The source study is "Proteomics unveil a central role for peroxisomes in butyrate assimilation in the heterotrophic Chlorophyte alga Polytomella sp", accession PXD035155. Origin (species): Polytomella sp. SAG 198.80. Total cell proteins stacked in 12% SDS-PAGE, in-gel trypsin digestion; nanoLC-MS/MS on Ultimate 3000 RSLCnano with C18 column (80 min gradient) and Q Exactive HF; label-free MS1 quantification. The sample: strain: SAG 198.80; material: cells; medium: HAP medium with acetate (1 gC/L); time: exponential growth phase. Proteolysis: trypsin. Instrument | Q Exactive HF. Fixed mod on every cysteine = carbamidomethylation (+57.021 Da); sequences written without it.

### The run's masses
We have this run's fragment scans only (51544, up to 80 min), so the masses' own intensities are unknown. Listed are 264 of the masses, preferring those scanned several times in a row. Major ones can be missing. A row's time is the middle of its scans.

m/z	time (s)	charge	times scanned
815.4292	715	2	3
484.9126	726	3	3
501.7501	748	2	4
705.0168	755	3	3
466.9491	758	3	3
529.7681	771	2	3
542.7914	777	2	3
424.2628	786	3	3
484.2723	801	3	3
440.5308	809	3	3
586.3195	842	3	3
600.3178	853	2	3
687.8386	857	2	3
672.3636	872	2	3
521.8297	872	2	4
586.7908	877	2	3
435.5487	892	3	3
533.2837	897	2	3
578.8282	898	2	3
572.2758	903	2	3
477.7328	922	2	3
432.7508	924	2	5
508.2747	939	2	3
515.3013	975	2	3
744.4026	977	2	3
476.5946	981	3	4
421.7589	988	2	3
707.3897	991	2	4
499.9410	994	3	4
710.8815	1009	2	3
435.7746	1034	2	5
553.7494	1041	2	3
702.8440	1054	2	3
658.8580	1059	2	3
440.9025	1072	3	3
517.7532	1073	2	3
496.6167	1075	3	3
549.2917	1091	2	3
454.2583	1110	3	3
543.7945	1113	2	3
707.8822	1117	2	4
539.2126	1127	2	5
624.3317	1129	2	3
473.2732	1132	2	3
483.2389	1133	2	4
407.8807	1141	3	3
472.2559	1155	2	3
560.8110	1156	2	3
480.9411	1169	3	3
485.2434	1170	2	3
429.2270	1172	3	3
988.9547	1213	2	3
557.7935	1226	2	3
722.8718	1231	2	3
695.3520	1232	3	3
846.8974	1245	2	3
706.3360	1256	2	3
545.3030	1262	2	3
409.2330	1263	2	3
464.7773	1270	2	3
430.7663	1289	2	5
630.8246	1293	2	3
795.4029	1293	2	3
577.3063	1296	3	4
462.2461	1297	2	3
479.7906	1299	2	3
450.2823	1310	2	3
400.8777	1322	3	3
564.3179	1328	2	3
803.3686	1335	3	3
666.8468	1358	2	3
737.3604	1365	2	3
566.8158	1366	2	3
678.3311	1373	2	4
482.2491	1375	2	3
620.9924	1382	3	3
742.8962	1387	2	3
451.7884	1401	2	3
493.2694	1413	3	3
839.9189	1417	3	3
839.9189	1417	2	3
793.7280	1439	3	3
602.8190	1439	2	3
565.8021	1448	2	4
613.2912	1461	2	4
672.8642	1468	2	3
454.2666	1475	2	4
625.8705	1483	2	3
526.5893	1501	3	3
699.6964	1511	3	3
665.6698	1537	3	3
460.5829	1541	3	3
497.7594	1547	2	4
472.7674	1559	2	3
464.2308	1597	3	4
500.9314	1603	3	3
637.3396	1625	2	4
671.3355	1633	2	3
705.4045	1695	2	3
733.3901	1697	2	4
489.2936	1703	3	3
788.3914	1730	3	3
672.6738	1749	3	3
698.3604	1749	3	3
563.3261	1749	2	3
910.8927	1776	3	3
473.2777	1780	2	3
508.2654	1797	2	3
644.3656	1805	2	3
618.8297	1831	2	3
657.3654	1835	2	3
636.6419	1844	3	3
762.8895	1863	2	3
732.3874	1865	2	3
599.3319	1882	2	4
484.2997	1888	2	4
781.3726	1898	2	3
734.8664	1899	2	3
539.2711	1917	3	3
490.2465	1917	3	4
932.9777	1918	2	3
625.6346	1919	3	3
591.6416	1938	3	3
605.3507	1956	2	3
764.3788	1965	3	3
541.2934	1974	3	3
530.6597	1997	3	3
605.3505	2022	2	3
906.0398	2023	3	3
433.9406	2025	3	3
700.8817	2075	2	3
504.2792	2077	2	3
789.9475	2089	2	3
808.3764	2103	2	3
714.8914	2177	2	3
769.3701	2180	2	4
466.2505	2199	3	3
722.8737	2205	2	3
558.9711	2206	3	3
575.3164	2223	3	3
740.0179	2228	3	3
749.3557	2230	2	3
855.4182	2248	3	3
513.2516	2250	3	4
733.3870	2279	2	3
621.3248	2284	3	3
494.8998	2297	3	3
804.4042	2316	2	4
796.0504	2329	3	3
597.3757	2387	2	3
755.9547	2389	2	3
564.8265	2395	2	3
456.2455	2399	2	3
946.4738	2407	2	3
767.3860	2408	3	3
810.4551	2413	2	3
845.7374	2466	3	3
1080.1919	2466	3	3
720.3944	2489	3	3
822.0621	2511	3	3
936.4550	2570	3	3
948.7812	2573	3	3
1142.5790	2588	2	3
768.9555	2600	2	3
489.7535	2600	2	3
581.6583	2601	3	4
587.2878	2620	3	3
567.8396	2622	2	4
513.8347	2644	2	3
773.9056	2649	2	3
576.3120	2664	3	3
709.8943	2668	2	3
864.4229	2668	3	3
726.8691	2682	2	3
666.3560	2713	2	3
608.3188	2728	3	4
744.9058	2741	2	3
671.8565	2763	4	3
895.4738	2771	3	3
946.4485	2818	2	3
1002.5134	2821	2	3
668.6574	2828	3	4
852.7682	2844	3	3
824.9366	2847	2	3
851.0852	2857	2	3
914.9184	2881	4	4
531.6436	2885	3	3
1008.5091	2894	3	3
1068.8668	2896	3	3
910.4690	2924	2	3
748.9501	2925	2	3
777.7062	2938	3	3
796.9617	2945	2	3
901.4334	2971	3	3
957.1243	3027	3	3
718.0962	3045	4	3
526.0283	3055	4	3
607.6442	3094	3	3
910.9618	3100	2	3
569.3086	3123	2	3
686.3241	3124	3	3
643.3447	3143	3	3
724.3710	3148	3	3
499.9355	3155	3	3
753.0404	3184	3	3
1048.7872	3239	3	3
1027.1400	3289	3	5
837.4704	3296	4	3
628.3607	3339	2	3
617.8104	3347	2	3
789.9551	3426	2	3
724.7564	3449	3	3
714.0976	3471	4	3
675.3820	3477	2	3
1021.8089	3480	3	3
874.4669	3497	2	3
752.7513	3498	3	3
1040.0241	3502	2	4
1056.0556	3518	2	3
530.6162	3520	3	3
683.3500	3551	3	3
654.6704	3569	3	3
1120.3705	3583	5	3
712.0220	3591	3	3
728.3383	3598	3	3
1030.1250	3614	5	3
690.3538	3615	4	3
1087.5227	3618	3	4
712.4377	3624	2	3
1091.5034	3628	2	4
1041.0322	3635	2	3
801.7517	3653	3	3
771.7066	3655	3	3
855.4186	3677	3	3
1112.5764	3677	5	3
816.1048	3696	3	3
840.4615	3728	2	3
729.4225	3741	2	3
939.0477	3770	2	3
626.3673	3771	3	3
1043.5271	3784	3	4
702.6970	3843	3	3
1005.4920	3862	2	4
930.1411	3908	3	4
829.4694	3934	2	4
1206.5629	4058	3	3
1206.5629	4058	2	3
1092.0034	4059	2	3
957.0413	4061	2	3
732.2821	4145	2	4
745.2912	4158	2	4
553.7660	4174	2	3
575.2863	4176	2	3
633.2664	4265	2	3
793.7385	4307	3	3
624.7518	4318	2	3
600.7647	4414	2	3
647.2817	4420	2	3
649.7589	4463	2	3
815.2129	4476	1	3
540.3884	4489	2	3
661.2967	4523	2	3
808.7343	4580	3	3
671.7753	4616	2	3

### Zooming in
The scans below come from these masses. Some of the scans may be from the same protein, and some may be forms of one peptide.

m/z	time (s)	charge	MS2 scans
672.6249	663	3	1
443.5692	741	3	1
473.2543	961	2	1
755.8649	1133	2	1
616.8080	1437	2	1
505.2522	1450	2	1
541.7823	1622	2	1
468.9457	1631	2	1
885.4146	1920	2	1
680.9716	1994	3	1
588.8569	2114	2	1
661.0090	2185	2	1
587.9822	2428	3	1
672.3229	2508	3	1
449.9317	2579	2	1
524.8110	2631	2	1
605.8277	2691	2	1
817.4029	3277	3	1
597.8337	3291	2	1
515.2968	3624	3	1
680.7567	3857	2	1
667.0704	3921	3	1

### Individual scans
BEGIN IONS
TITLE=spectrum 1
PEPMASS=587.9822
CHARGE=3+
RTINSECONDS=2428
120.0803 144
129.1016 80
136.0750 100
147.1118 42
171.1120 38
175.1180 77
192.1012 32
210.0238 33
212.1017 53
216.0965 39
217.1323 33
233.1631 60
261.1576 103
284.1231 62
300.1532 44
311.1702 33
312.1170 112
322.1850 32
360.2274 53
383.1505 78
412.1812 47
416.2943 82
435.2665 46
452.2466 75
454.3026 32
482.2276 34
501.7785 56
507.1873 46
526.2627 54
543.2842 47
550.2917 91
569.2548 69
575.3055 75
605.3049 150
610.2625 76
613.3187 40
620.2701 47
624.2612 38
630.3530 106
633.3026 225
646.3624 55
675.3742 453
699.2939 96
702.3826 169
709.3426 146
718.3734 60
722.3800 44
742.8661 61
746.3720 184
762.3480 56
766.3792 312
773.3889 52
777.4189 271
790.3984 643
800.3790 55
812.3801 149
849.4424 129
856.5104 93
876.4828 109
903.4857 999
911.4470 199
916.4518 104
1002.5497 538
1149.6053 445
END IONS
Peak identities: 175.1180 = y1 +R | 416.2943 = y3 +KI | 675.3742 = y6 +SGD | 790.3984 = y7 +D | 903.4857 = y8 +I | 452.2466 = y8^2 | 1002.5497 = y9 +V | 501.7785 = y9^2 | 1149.6053 = y10 +F | 575.3055 = y10^2 | 613.3187 = b6 | 312.1170 = b3-H2O | 383.1505 = b4-H2O | 482.2276 = b5-H2O | 171.1120 = internal AV | 233.1631 = internal IF-CO | 261.1576 = internal IF | 300.1532 = internal EAV | 360.2274 = internal VIF | 120.0803 = imm. F
Possible peptides:
  EAEAVIFVIDSGDKIR [strong, 90%]
Protein: ADP-ribosylation factor-like protein 6 (PPAR00522_LOCUS1552, A0A6U0TTM1, Polytomella parva)

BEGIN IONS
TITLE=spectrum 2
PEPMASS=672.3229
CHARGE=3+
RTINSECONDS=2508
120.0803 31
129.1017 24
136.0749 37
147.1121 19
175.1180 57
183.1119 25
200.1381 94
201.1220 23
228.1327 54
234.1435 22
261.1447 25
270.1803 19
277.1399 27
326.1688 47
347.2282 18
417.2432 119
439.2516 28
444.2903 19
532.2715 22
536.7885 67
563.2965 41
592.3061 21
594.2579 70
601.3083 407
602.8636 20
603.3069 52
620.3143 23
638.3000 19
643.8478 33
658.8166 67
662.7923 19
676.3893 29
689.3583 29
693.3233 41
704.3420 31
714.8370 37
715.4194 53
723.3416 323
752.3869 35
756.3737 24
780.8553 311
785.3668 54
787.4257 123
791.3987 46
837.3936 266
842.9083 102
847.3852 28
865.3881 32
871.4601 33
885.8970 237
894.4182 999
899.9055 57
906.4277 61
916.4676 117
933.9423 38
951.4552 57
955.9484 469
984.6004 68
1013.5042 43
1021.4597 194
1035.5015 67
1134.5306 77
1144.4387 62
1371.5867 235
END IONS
Peak identities: 175.1180 = y1 +R | 417.2432 = y3 +LE | 532.2715 = y4 +D | 603.3069 = y5 +A | 787.4257 = y7 +AL | 916.4676 = y8 +E | 536.7885 = y9^2 +R | 601.3083 = y10^2 +E | 658.8166 = y11^2 +D | 723.3416 = y12^2 +E | 780.8553 = y13^2 +D | 837.3936 = y14^2 +L | 894.4182 = y15^2 +N | 228.1327 = b2 +NL | 592.3061 = y10-H2O^2 | 885.8970 = y15-NH3^2 | 200.1381 = a2
Possible peptides:
  NLNLDEDEREALADLER [very strong, 99%]
Protein: Uncharacterized protein (PPAR00522_LOCUS11926, A0A7S0YH06, Polytomella parva)

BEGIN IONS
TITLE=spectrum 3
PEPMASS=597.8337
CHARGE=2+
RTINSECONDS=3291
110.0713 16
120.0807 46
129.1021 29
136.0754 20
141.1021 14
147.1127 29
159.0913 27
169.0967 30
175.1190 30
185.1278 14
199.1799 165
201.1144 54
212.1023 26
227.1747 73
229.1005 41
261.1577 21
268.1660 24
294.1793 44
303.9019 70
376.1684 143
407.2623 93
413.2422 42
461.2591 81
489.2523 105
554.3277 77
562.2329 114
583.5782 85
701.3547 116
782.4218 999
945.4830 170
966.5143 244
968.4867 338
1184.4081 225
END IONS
Peak identities: 147.1127 = y1 +K | 294.1793 = y2 +F | 407.2623 = y3 +L | 554.3277 = y4 +F | 782.4218 = y6 +PM | 968.4867 = y8 +AD | 227.1747 = b2 +IL | 413.2422 = b4 +AD | 129.1021 = y1-H2O | 199.1799 = a2 | 185.1278 = internal LA | 229.1005 = internal PM | 261.1577 = internal FL | 376.1684 = internal PMF | 489.2523 = internal PMFL | 120.0807 = imm. F
Possible peptides:
  ILADPMFLFK [very strong, 99%]
Protein: Uncharacterized protein (PPAR00522_LOCUS12754, A0A6U0W3C2, Polytomella parva)

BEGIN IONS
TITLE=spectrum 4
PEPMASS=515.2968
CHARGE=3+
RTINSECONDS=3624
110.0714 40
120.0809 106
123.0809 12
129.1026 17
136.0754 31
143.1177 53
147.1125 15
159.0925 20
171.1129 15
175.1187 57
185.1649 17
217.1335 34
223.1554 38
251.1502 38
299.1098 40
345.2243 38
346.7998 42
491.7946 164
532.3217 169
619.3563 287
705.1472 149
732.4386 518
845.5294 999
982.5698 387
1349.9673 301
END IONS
Peak identities: nothing assigned
Possible peptides: unknown

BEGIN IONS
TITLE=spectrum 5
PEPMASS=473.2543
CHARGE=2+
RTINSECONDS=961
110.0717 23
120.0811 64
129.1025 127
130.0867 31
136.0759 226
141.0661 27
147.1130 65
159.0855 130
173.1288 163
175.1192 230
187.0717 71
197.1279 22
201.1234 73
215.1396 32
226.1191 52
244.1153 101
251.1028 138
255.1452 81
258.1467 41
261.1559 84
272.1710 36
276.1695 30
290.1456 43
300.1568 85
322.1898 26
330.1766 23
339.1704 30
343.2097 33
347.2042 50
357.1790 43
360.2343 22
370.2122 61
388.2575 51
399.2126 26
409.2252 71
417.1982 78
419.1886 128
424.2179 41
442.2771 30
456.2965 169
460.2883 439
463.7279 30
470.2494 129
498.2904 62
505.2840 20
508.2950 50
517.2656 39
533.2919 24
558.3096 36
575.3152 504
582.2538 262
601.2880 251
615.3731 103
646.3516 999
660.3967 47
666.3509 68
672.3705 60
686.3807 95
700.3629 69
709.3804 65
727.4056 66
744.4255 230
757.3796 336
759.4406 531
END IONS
Peak identities: 175.1192 = y1 +R | 276.1695 = y2 +T | 347.2042 = y3 +A | 460.2883 = y4 +L | 575.3152 = y5 +D | 646.3516 = y6 +A | 759.4406 = y7 +I | 187.0717 = b2 +GE | 300.1568 = b3 +I | 330.1766 = y3-NH3 | 442.2771 = y4-H2O
Possible peptides:
  GEIADLATR [very strong, 99%]
Protein: Galactokinase (PPAR00522_LOCUS5636, A0A7S0UU43, Polytomella parva)

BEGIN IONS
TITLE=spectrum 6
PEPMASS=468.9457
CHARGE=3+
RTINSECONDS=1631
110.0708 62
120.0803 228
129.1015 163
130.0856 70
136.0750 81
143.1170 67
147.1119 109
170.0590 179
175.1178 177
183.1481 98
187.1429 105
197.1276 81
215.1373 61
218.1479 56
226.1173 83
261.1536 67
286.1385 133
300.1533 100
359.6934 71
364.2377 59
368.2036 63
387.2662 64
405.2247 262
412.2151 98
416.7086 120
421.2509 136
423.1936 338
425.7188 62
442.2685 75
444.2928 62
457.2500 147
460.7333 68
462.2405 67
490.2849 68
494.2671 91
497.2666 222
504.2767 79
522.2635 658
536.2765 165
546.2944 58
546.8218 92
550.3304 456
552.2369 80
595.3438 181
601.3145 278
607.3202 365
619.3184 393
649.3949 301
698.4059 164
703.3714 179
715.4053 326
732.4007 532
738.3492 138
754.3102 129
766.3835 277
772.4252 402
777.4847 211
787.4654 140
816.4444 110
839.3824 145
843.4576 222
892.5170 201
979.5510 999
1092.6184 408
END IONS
Peak identities: 175.1178 = y1 +R | 387.2662 = y3 +VL | 550.3304 = y4 +Y | 649.3949 = y5 +V | 777.4847 = y6 +K | 892.5170 = y7 +D | 979.5510 = y8 +S | 490.2849 = y8^2 | 1092.6184 = y9 +L | 546.8218 = y9^2 | 595.3438 = y10^2 +P | 215.1373 = b2 +IT | 197.1276 = b2-H2O | 187.1429 = a2 | 136.0750 = imm. Y
Possible peptides:
  ITPLSDKVYVLR with an M+1 precursor [very strong, 99%]
Protein: Proteasome subunit beta (PPAR00522_LOCUS15310, A0A7S0VE54, Polytomella parva)

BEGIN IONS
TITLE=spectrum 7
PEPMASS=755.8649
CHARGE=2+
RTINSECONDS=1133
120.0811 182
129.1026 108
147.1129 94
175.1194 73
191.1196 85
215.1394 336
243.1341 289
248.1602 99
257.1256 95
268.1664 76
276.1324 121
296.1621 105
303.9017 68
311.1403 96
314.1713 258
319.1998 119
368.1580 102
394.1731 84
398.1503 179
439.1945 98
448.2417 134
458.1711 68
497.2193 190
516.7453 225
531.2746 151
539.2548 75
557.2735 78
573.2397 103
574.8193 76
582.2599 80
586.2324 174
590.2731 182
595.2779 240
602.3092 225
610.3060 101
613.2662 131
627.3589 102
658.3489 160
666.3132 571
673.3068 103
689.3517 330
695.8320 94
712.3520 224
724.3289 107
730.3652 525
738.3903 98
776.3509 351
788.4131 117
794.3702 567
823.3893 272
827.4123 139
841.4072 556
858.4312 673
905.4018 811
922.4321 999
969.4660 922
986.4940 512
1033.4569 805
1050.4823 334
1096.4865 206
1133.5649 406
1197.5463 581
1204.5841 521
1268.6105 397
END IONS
Peak identities: 147.1129 = y1 +K | 248.1602 = y2 +T | 319.1998 = y3 +A | 448.2417 = y4 +E | 595.2779 = y5 +M(+15.99) | 666.3132 = y6 +A | 794.3702 = y7 +Q | 922.4321 = y8 +Q | 1050.4823 = y9 +Q | 1197.5463 = y10 +F | 1268.6105 = y11 +A | 243.1341 = b2 +EL | 314.1713 = b3 +A | 129.1026 = y1-H2O | 531.2746 = y5-CH4SO | 776.3509 = y7-H2O | 858.4312 = y8-CH4SO | 905.4018 = y8-NH3 | 986.4940 = y9-CH4SO | 1033.4569 = y9-NH3 | 516.7453 = y9-H2O^2 | 1133.5649 = y10-CH4SO | 590.2731 = y10-H2O^2 | 296.1621 = b3-H2O | 827.4123 = b7-H2O | 215.1394 = a2 | 257.1256 = internal QQ | 276.1324 = internal FQ | 120.0811 = imm. F
Possible peptides:
  ELAFQQQAM(+15.99)EATK [very strong, 99%]
Protein: rRNA-processing protein EBP2 (PPAR00522_LOCUS14087, A0A7S0VCB2, Polytomella parva)

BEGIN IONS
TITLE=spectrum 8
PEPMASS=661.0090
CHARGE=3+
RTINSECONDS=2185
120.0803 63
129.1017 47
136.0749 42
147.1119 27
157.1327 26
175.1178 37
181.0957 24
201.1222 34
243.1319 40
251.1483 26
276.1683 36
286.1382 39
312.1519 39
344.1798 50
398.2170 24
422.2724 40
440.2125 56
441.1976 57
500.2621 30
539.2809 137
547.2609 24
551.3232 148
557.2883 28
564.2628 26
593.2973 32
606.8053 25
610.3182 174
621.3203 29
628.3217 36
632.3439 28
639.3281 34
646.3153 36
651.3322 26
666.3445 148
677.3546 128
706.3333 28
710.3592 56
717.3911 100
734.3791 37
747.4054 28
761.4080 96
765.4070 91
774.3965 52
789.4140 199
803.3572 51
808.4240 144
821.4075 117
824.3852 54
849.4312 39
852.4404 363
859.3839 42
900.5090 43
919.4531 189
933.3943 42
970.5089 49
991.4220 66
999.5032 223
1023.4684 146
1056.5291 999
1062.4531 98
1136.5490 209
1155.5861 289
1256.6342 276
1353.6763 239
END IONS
Peak identities: 147.1119 = y1 +K | 422.2724 = y3 +FK | 551.3232 = y4 +E | 276.1683 = y4^2 | 666.3445 = y5 +D | 765.4070 = y6 +V | 852.4404 = y7 +S | 999.5032 = y8 +F | 500.2621 = y8^2 | 1056.5291 = y9 +G | 1155.5861 = y10 +V | 1256.6342 = y11 +T | 1353.6763 = y12 +P | 677.3546 = y12^2 | 557.2883 = b5 | 628.3217 = b6 +A | 129.1017 = y1-H2O | 747.4054 = y6-H2O | 312.1519 = b3-NH3 | 440.2125 = b4-H2O | 441.1976 = b4-NH3 | 539.2809 = b5-H2O | 610.3182 = b6-H2O | 808.4240 = b8-H2O | 201.1222 = internal SL | 243.1319 = internal LE | 120.0803 = imm. F
Possible peptides:
  QSLEVAPTVGFSVDEFKK [very strong, 99%]
Protein: ADP-ribosylation factor-like protein 6 (PPAR00522_LOCUS1552, A0A6U0TTM1, Polytomella parva)

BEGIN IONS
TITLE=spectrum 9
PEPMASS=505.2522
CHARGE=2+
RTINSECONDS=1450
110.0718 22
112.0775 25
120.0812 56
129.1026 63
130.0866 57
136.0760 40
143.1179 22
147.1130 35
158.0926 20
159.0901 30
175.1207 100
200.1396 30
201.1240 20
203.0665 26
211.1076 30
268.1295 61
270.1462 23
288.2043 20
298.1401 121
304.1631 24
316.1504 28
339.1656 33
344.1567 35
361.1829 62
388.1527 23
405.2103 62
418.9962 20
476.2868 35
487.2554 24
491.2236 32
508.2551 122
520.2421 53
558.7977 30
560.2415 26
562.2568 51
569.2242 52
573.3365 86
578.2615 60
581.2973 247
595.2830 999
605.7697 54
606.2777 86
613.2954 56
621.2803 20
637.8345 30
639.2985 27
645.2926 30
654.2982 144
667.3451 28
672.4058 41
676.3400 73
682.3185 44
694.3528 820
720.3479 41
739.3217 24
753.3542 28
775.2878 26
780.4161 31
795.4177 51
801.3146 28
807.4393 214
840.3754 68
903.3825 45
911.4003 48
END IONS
Peak identities: 175.1207 = y1 +R | 304.1631 = y2 +E | 405.2103 = y3 +T | 158.0926 = y1-NH3
Possible peptides:
  KIEM(+15.99)STER [very weak, 25%]
  none of these [moderate, 75%]
Protein: rRNA-processing protein EBP2 (PPAR00522_LOCUS14087, A0A7S0VCB2, Polytomella parva), if the peptide is right

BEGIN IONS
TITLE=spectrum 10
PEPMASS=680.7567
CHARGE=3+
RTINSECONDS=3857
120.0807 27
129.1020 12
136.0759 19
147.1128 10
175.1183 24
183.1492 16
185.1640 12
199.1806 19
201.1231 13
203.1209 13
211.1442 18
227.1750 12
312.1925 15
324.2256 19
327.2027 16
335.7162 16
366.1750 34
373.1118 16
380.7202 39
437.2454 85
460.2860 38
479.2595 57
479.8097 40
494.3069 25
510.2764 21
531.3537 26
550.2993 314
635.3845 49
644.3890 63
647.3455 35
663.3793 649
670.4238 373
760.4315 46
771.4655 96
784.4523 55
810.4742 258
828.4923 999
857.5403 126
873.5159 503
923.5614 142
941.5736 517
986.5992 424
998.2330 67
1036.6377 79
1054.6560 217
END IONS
Peak identities: 175.1183 = y1 +R | 460.2860 = y4 +TAI | 670.4238 = y6 +PL | 335.7162 = y6^2 | 771.4655 = y7 +T | 828.4923 = y8 +G | 941.5736 = y9 +L | 1054.6560 = y10 +I | 366.1750 = b3 +IDH | 479.2595 = b4 +L | 550.2993 = b5 +A | 663.3793 = b6 +I | 760.4315 = b7 +P | 380.7202 = b7^2 | 873.5159 = b8 +L | 986.5992 = b9 +L | 327.2027 = y6-NH3^2 | 810.4742 = y8-H2O | 923.5614 = y9-H2O | 1036.6377 = y10-H2O | 201.1231 = a2 | 635.3845 = a6 | 183.1492 = internal IP-CO | 199.1806 = internal LL-CO | 211.1442 = internal IP | 227.1750 = internal LL | 312.1925 = internal TPL | 324.2256 = internal IPL
Possible peptides:
  IDHLAIPLLILGTPLTAIR [very strong, 99%]
Protein: Uncharacterized protein (PPAR00522_LOCUS14088, A0A7S0V3J3, Polytomella parva)

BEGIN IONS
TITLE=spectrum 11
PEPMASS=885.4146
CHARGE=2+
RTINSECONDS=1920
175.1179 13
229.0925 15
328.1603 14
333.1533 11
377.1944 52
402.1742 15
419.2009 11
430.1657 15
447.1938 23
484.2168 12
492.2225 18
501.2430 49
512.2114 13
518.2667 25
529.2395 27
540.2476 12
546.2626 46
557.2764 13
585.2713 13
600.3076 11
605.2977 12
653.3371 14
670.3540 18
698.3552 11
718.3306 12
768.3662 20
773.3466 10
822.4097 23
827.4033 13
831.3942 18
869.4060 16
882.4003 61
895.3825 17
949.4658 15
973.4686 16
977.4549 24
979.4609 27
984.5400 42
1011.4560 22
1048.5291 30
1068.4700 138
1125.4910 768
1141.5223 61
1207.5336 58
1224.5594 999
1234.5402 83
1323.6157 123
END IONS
Peak identities: 175.1179 = y1 +R | 377.1944 = y3 +MA | 492.2225 = y4 +D | 605.2977 = y5 +I | 768.3662 = y6 +Y | 882.4003 = y7 +N | 1011.4560 = y8 +E | 1068.4700 = y9 +G | 1125.4910 = y10 +G | 1224.5594 = y11 +V | 1323.6157 = y12 +V | 333.1533 = b3 +FAN | 447.1938 = b4 +N | 546.2626 = b5 +V | 1207.5336 = y11-NH3 | 430.1657 = b4-NH3 | 529.2395 = b5-NH3 | 419.2009 = a4 | 518.2667 = a5 | 229.0925 = internal NN | 328.1603 = internal NNV
Possible peptides:
  FANNVVGGENYIDMAR [very strong, 99%]
Protein: Uncharacterized protein (PPAR00522_LOCUS12754, A0A6U0W3C2, Polytomella parva)

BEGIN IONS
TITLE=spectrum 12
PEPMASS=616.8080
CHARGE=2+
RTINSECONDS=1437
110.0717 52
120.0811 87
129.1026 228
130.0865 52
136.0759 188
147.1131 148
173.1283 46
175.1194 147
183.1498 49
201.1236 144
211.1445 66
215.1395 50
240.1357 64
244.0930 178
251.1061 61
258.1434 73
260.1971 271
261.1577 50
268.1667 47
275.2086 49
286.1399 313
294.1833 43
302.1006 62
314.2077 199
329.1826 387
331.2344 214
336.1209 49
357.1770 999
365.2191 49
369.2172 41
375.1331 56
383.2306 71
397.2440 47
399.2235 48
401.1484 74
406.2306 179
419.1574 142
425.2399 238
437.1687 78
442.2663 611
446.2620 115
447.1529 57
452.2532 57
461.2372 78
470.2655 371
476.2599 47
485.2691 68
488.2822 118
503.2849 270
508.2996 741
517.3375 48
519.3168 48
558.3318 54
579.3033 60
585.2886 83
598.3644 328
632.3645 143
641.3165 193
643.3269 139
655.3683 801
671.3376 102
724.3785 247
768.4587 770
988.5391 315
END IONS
Peak identities: 175.1194 = y1 +R | 508.2996 = y4 +PVH | 655.3683 = y5 +F | 768.4587 = y6 +L | 988.5391 = y8 +GY | 302.1006 = b3 +EDG | 447.1529 = b4-H2O | 336.1209 = internal DGY | 110.0717 = imm. H | 120.0811 = imm. F | 136.0759 = imm. Y
Possible peptides:
  EDGYLFPVHR [very strong, 99%]
Protein: Galactokinase (PPAR00522_LOCUS5636, A0A7S0UU43, Polytomella parva)

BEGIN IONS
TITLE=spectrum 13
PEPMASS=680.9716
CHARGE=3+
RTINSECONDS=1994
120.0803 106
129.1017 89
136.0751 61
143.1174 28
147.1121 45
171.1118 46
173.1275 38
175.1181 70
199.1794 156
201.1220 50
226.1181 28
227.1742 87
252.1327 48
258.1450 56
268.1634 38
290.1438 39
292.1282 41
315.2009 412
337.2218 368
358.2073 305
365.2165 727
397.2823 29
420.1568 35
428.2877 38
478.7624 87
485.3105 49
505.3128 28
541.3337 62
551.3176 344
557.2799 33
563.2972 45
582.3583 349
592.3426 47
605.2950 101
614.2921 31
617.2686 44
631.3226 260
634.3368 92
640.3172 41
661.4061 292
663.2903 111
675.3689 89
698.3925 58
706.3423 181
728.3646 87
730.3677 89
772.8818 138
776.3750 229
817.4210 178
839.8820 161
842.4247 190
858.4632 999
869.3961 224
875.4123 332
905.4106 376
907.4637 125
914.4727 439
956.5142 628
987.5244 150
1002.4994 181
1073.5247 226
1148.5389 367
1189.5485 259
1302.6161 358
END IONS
Peak identities: 175.1181 = y1 +R | 663.2903 = y5 | 776.3750 = y6 +L | 905.4106 = y7 +E | 1148.5389 = y9 +DK | 839.8820 = y14^2 | 875.4123 = y15^2 +A | 292.1282 = b3 +SGF | 120.0803 = imm. F
Possible peptides:
  SGFAGDLNMDKELENMNR [strong, 85%]
  none of these [very weak, 15%]
Protein: rRNA-processing protein EBP2 (PPAR00522_LOCUS14087, A0A7S0VCB2, Polytomella parva)

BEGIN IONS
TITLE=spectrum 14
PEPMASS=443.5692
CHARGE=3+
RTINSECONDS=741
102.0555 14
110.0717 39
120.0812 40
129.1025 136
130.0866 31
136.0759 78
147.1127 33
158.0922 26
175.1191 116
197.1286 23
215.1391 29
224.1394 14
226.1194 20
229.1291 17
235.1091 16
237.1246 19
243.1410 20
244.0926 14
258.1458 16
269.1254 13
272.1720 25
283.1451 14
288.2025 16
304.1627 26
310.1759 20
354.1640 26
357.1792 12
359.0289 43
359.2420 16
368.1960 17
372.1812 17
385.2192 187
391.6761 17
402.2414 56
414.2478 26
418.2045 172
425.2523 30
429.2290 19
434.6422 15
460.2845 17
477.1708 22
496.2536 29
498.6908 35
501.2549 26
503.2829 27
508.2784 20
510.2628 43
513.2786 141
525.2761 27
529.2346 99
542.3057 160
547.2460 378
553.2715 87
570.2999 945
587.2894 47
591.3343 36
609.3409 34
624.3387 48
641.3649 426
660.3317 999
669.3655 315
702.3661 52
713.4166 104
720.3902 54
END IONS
Peak identities: 175.1191 = y1 +R | 304.1627 = y2 +E | 418.2045 = y3 +N | 547.2460 = y4 +E | 660.3317 = y5 +L | 385.2192 = b3 +RID | 513.2786 = b4 +Q | 570.2999 = b5 +G | 669.3655 = b6 +V | 158.0922 = y1-NH3 | 529.2346 = y4-H2O | 368.1960 = b3-NH3 | 496.2536 = b4-NH3 | 553.2715 = b5-NH3 | 542.3057 = a5 | 244.0926 = internal DQ | 357.1792 = internal IDQ | 102.0555 = imm. E
Possible peptides:
  RIDQGVLENER [very strong, 99%]
Protein: Galactokinase (PPAR00522_LOCUS5636, A0A7S0UU43, Polytomella parva)

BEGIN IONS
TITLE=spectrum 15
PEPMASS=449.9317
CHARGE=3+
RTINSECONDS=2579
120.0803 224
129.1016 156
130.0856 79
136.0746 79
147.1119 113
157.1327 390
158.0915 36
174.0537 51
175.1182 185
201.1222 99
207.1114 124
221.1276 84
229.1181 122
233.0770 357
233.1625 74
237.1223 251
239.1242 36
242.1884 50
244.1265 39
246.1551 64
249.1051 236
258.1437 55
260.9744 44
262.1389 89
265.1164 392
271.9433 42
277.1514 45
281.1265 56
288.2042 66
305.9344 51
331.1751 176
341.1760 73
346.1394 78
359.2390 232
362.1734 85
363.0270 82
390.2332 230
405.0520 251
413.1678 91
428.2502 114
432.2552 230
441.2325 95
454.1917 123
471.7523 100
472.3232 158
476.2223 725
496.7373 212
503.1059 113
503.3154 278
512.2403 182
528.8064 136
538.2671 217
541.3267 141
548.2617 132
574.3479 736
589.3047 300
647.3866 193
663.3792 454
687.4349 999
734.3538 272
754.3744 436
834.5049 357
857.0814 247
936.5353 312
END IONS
Peak identities: 147.1119 = y1 +K | 262.1389 = y2 +D | 390.2332 = y3 +K | 503.3154 = y4 +L | 574.3479 = y5 +A | 687.4349 = y6 +L | 834.5049 = y7 +F | 129.1016 = y1-H2O | 130.0856 = y1-NH3 | 244.1265 = y2-H2O | 157.1327 = a2 | 428.2502 = internal ALKD | 120.0803 = imm. F
Possible peptides:
  AILDTFLALKDK [very strong, 99%]
Protein: Uncharacterized protein (PPAR00522_LOCUS12754, A0A6U0W3C2, Polytomella parva)

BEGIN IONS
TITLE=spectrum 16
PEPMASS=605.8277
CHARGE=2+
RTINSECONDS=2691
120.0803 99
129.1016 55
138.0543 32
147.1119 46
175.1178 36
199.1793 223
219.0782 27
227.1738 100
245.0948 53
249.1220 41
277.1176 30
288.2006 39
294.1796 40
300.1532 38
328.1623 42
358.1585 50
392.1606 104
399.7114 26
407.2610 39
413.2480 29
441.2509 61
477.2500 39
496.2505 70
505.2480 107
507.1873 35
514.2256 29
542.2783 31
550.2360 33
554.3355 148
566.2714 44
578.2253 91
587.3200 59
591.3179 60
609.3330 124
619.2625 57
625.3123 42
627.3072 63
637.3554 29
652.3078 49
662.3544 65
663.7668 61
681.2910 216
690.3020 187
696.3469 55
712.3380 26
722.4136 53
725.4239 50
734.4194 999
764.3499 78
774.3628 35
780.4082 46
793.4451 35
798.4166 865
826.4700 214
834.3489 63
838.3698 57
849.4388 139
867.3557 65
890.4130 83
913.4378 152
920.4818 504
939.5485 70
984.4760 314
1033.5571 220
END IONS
Against scan 3, this peptide measures about 15.99 Da heavier. Shared peaks include that scan's b2, y1, y2, y3 and y4. Moved by the same mass: scan 3's y6 to 798.4166, y8 to 984.4760.
Peak identities: 147.1119 = y1 +K | 294.1796 = y2 +F | 407.2610 = y3 +L | 554.3355 = y4 +F | 798.4166 = y6 +PM(+15.99) | 399.7114 = y6^2 | 913.4378 = y7 +D | 984.4760 = y8 +A | 227.1738 = b2 +IL | 129.1016 = y1-H2O | 734.4194 = y6-CH4SO | 849.4388 = y7-CH4SO | 920.4818 = y8-CH4SO | 199.1793 = a2 | 300.1532 = internal LAD | 392.1606 = internal PM(+15.99)F | 505.2480 = internal PM(+15.99)FL | 507.1873 = internal DPM(+15.99)F | 652.3078 = internal PM(+15.99)FLF | 120.0803 = imm. F
Possible peptides:
  ILADPM(+15.99)FLFK [very strong, 99%]
Protein: Uncharacterized protein (PPAR00522_LOCUS12754, A0A6U0W3C2, Polytomella parva)

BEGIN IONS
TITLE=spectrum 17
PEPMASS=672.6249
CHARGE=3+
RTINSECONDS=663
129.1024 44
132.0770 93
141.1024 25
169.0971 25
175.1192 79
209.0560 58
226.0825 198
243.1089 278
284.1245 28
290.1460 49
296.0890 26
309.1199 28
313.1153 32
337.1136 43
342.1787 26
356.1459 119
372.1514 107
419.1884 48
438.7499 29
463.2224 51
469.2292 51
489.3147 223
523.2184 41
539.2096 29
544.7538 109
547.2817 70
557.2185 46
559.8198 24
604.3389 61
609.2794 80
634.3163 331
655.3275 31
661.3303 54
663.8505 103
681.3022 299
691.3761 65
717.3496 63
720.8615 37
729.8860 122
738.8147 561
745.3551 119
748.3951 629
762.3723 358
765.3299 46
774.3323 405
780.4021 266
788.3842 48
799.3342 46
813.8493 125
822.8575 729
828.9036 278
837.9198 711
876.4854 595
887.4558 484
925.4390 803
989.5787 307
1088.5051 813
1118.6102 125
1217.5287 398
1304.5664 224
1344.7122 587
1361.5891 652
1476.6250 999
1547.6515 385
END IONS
Peak identities: nothing assigned
Possible peptides: unknown

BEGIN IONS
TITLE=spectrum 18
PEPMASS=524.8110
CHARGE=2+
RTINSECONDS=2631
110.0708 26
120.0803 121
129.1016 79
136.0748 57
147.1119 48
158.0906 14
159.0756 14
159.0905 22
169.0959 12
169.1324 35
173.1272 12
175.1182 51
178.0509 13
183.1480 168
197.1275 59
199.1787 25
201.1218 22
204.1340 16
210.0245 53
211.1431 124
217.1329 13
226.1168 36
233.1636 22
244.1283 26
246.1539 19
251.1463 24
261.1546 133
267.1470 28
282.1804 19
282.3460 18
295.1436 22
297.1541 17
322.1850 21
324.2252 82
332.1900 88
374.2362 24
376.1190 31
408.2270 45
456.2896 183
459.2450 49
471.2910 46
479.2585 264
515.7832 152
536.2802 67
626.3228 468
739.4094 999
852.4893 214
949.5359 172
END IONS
Peak identities: 147.1119 = y1 +K | 261.1546 = y2 +N | 332.1900 = y3 +A | 479.2585 = y4 +F | 626.3228 = y5 +F | 739.4094 = y6 +L | 852.4893 = y7 +I | 949.5359 = y8 +P | 197.1275 = b2 +VP | 129.1016 = y1-H2O | 244.1283 = y2-NH3 | 169.1324 = a2 | 183.1480 = internal PI-CO | 211.1431 = internal PI | 267.1470 = internal FF-CO | 295.1436 = internal FF | 324.2252 = internal PIL | 408.2270 = internal LFF | 471.2910 = internal PILF | 120.0803 = imm. F
Possible peptides:
  VPILFFANK [very strong, 99%]
Protein: ADP-ribosylation factor-like protein 6 (PPAR00522_LOCUS1552, A0A6U0TTM1, Polytomella parva)

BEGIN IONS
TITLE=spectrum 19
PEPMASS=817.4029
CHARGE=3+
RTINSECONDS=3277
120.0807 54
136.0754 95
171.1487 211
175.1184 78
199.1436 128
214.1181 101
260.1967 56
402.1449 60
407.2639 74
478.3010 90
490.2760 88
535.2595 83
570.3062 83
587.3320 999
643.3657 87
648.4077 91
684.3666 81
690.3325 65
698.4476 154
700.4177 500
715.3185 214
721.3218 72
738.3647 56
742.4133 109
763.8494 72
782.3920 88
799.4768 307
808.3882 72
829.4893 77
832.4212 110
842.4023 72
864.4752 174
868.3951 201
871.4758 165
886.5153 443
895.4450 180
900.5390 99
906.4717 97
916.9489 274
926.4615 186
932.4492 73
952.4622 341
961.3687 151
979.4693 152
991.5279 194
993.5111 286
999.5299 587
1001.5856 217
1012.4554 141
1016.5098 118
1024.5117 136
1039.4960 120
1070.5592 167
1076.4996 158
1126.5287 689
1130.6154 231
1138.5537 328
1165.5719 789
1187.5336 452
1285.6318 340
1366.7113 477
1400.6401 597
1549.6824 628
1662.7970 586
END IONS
Peak identities: 175.1184 = y1 +R | 490.2760 = y4 +MAI | 587.3320 = y5 +P | 700.4177 = y6 +L | 799.4768 = y7 +V | 886.5153 = y8 +S | 214.1181 = b2 +VN | 991.5279 = b9 | 1285.6318 = b11 +YM | 1400.6401 = b12 +D | 570.3062 = y5-NH3 | 136.0754 = imm. Y
Possible peptides:
  VNLIGEHIDYMDYSVLPMAIR with an M+1 precursor [very strong, 98%]
Protein: Galactokinase (PPAR00522_LOCUS5636, A0A7S0UU43, Polytomella parva)

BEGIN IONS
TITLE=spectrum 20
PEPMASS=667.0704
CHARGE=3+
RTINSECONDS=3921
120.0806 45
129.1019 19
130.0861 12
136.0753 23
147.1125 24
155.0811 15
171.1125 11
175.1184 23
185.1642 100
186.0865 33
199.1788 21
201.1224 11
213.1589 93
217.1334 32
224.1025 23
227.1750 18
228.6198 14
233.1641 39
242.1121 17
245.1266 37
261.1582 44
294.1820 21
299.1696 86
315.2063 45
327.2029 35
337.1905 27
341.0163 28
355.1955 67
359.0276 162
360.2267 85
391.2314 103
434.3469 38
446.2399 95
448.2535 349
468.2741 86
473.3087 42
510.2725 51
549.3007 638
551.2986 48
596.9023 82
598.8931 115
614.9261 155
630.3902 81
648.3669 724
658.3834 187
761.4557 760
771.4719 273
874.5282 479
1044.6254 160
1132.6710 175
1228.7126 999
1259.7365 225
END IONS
Peak identities: nothing assigned
Possible peptides: no peptide assigned

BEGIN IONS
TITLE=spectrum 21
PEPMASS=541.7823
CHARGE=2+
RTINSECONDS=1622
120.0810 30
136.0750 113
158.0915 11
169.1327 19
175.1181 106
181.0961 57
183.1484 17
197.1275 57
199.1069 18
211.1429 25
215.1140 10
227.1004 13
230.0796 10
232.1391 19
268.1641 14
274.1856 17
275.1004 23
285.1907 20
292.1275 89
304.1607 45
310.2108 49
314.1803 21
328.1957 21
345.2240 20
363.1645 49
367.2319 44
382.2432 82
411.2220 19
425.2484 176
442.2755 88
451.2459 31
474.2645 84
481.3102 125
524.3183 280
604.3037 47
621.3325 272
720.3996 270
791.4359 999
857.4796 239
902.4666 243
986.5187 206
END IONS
Peak identities: 175.1181 = y1 +R | 304.1607 = y2 +E | 474.2645 = y4 +GL | 621.3325 = y5 +F | 720.3996 = y6 +V | 791.4359 = y7 +A | 292.1275 = b2 +YQ | 363.1645 = b3 +A | 158.0915 = y1-NH3 | 604.3037 = y5-NH3 | 902.4666 = y8-NH3 | 451.2459 = y8-H2O^2 | 275.1004 = b2-NH3 | 120.0810 = imm. F | 136.0750 = imm. Y
Possible peptides:
  YQAVFGLER [very strong, 99%]
Protein: Uncharacterized protein (PPAR00522_LOCUS12754, A0A6U0W3C2, Polytomella parva)

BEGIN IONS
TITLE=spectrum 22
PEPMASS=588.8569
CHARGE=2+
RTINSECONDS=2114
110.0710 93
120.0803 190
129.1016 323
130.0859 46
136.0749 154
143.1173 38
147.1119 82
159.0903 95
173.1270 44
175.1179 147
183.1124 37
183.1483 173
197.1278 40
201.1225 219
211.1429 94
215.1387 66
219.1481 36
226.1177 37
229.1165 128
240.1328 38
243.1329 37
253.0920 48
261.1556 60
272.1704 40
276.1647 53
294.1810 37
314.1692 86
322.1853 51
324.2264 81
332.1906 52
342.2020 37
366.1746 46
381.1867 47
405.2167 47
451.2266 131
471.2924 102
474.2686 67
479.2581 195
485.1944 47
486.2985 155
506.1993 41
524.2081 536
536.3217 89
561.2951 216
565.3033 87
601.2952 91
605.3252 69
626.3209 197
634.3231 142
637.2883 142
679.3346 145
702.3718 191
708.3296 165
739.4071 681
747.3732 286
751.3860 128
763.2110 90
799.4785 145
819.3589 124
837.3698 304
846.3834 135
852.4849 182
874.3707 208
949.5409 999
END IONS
Against scan 18, the neutral mass is about 128.09 Da heavier. The peaks in common include scan 18's y1, y2, y3, y4, y5, y6, y7 and y8.
Peak identities: 147.1119 = y1 +K | 261.1556 = y2 +N | 332.1906 = y3 +A | 479.2581 = y4 +F | 626.3209 = y5 +F | 739.4071 = y6 +L | 852.4849 = y7 +I | 949.5409 = y8 +P | 129.1016 = y1-H2O | 130.0859 = y1-NH3 | 211.1429 = b2-NH3 | 324.2264 = internal PIL | 471.2924 = internal PILF | 120.0803 = imm. F
Possible peptides:
  KVPILFFANK [very strong, 99%]
Protein: ADP-ribosylation factor-like protein 6 (PPAR00522_LOCUS1552, A0A6U0TTM1, Polytomella parva)

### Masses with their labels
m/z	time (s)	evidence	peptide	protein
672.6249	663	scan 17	no label	-
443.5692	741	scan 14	RIDQGVLENER	Galactokinase (A0A7S0UU43)
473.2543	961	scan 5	GEIADLATR	Galactokinase (A0A7S0UU43)
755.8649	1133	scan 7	ELAFQQQAM(+15.99)EATK	rRNA-processing protein EBP2 (A0A7S0VCB2)
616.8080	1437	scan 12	EDGYLFPVHR	Galactokinase (A0A7S0UU43)
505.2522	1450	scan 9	KIEM(+15.99)STER (only a guess)	rRNA-processing protein EBP2 (A0A7S0VCB2), if the peptide is right
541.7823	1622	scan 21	YQAVFGLER	Uncharacterized protein (A0A6U0W3C2)
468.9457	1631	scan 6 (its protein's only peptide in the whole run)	ITPLSDKVYVLR with an M+1 precursor	Proteasome subunit beta (A0A7S0VE54) (rests on one peptide)
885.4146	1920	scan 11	FANNVVGGENYIDMAR	Uncharacterized protein (A0A6U0W3C2)
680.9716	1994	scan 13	SGFAGDLNMDKELENMNR	rRNA-processing protein EBP2 (A0A7S0VCB2)
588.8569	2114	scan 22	KVPILFFANK	ADP-ribosylation factor-like protein 6 (A0A6U0TTM1)
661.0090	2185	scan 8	QSLEVAPTVGFSVDEFKK	ADP-ribosylation factor-like protein 6 (A0A6U0TTM1)
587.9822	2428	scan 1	EAEAVIFVIDSGDKIR	ADP-ribosylation factor-like protein 6 (A0A6U0TTM1)
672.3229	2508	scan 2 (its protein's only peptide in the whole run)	NLNLDEDEREALADLER	Uncharacterized protein (A0A7S0YH06) (rests on one peptide)
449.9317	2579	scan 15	AILDTFLALKDK	Uncharacterized protein (A0A6U0W3C2)
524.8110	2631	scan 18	VPILFFANK	ADP-ribosylation factor-like protein 6 (A0A6U0TTM1)
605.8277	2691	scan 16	ILADPM(+15.99)FLFK	Uncharacterized protein (A0A6U0W3C2)
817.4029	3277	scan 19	VNLIGEHIDYMDYSVLPMAIR with an M+1 precursor	Galactokinase (A0A7S0UU43)
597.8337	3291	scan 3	ILADPMFLFK	Uncharacterized protein (A0A6U0W3C2)
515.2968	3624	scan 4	no label	-
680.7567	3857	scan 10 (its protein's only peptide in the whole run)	IDHLAIPLLILGTPLTAIR	Uncharacterized protein (A0A7S0V3J3) (rests on one peptide)
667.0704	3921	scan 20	no label	-

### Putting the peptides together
- Scans 1, 8, 18 and 22: 4 peptides of ADP-ribosylation factor-like protein 6 (PPAR00522_LOCUS1552, A0A6U0TTM1, Polytomella parva). These scans cover residues 43-60, 86-101 and 120-129 of its 181 residues.
- Scans 3, 11, 15, 16 and 21: 4 peptides of Uncharacterized protein (PPAR00522_LOCUS12754, A0A6U0W3C2, Polytomella parva). These scans cover residues 146-157, 174-183, 346-354 and 377-392 of its 397 residues.
- Scans 5, 12, 14 and 19: 4 peptides of Galactokinase (PPAR00522_LOCUS5636, A0A7S0UU43, Polytomella parva). These scans cover residues 51-71, 184-192, 369-378 and 512-522 of its 542 residues.
- Scans 7 and 13: 2 peptides of rRNA-processing protein EBP2 (PPAR00522_LOCUS14087, A0A7S0VCB2, Polytomella parva). These scans cover residues 85-97 and 189-206 of its 278 residues. Scan 9 may belong here too.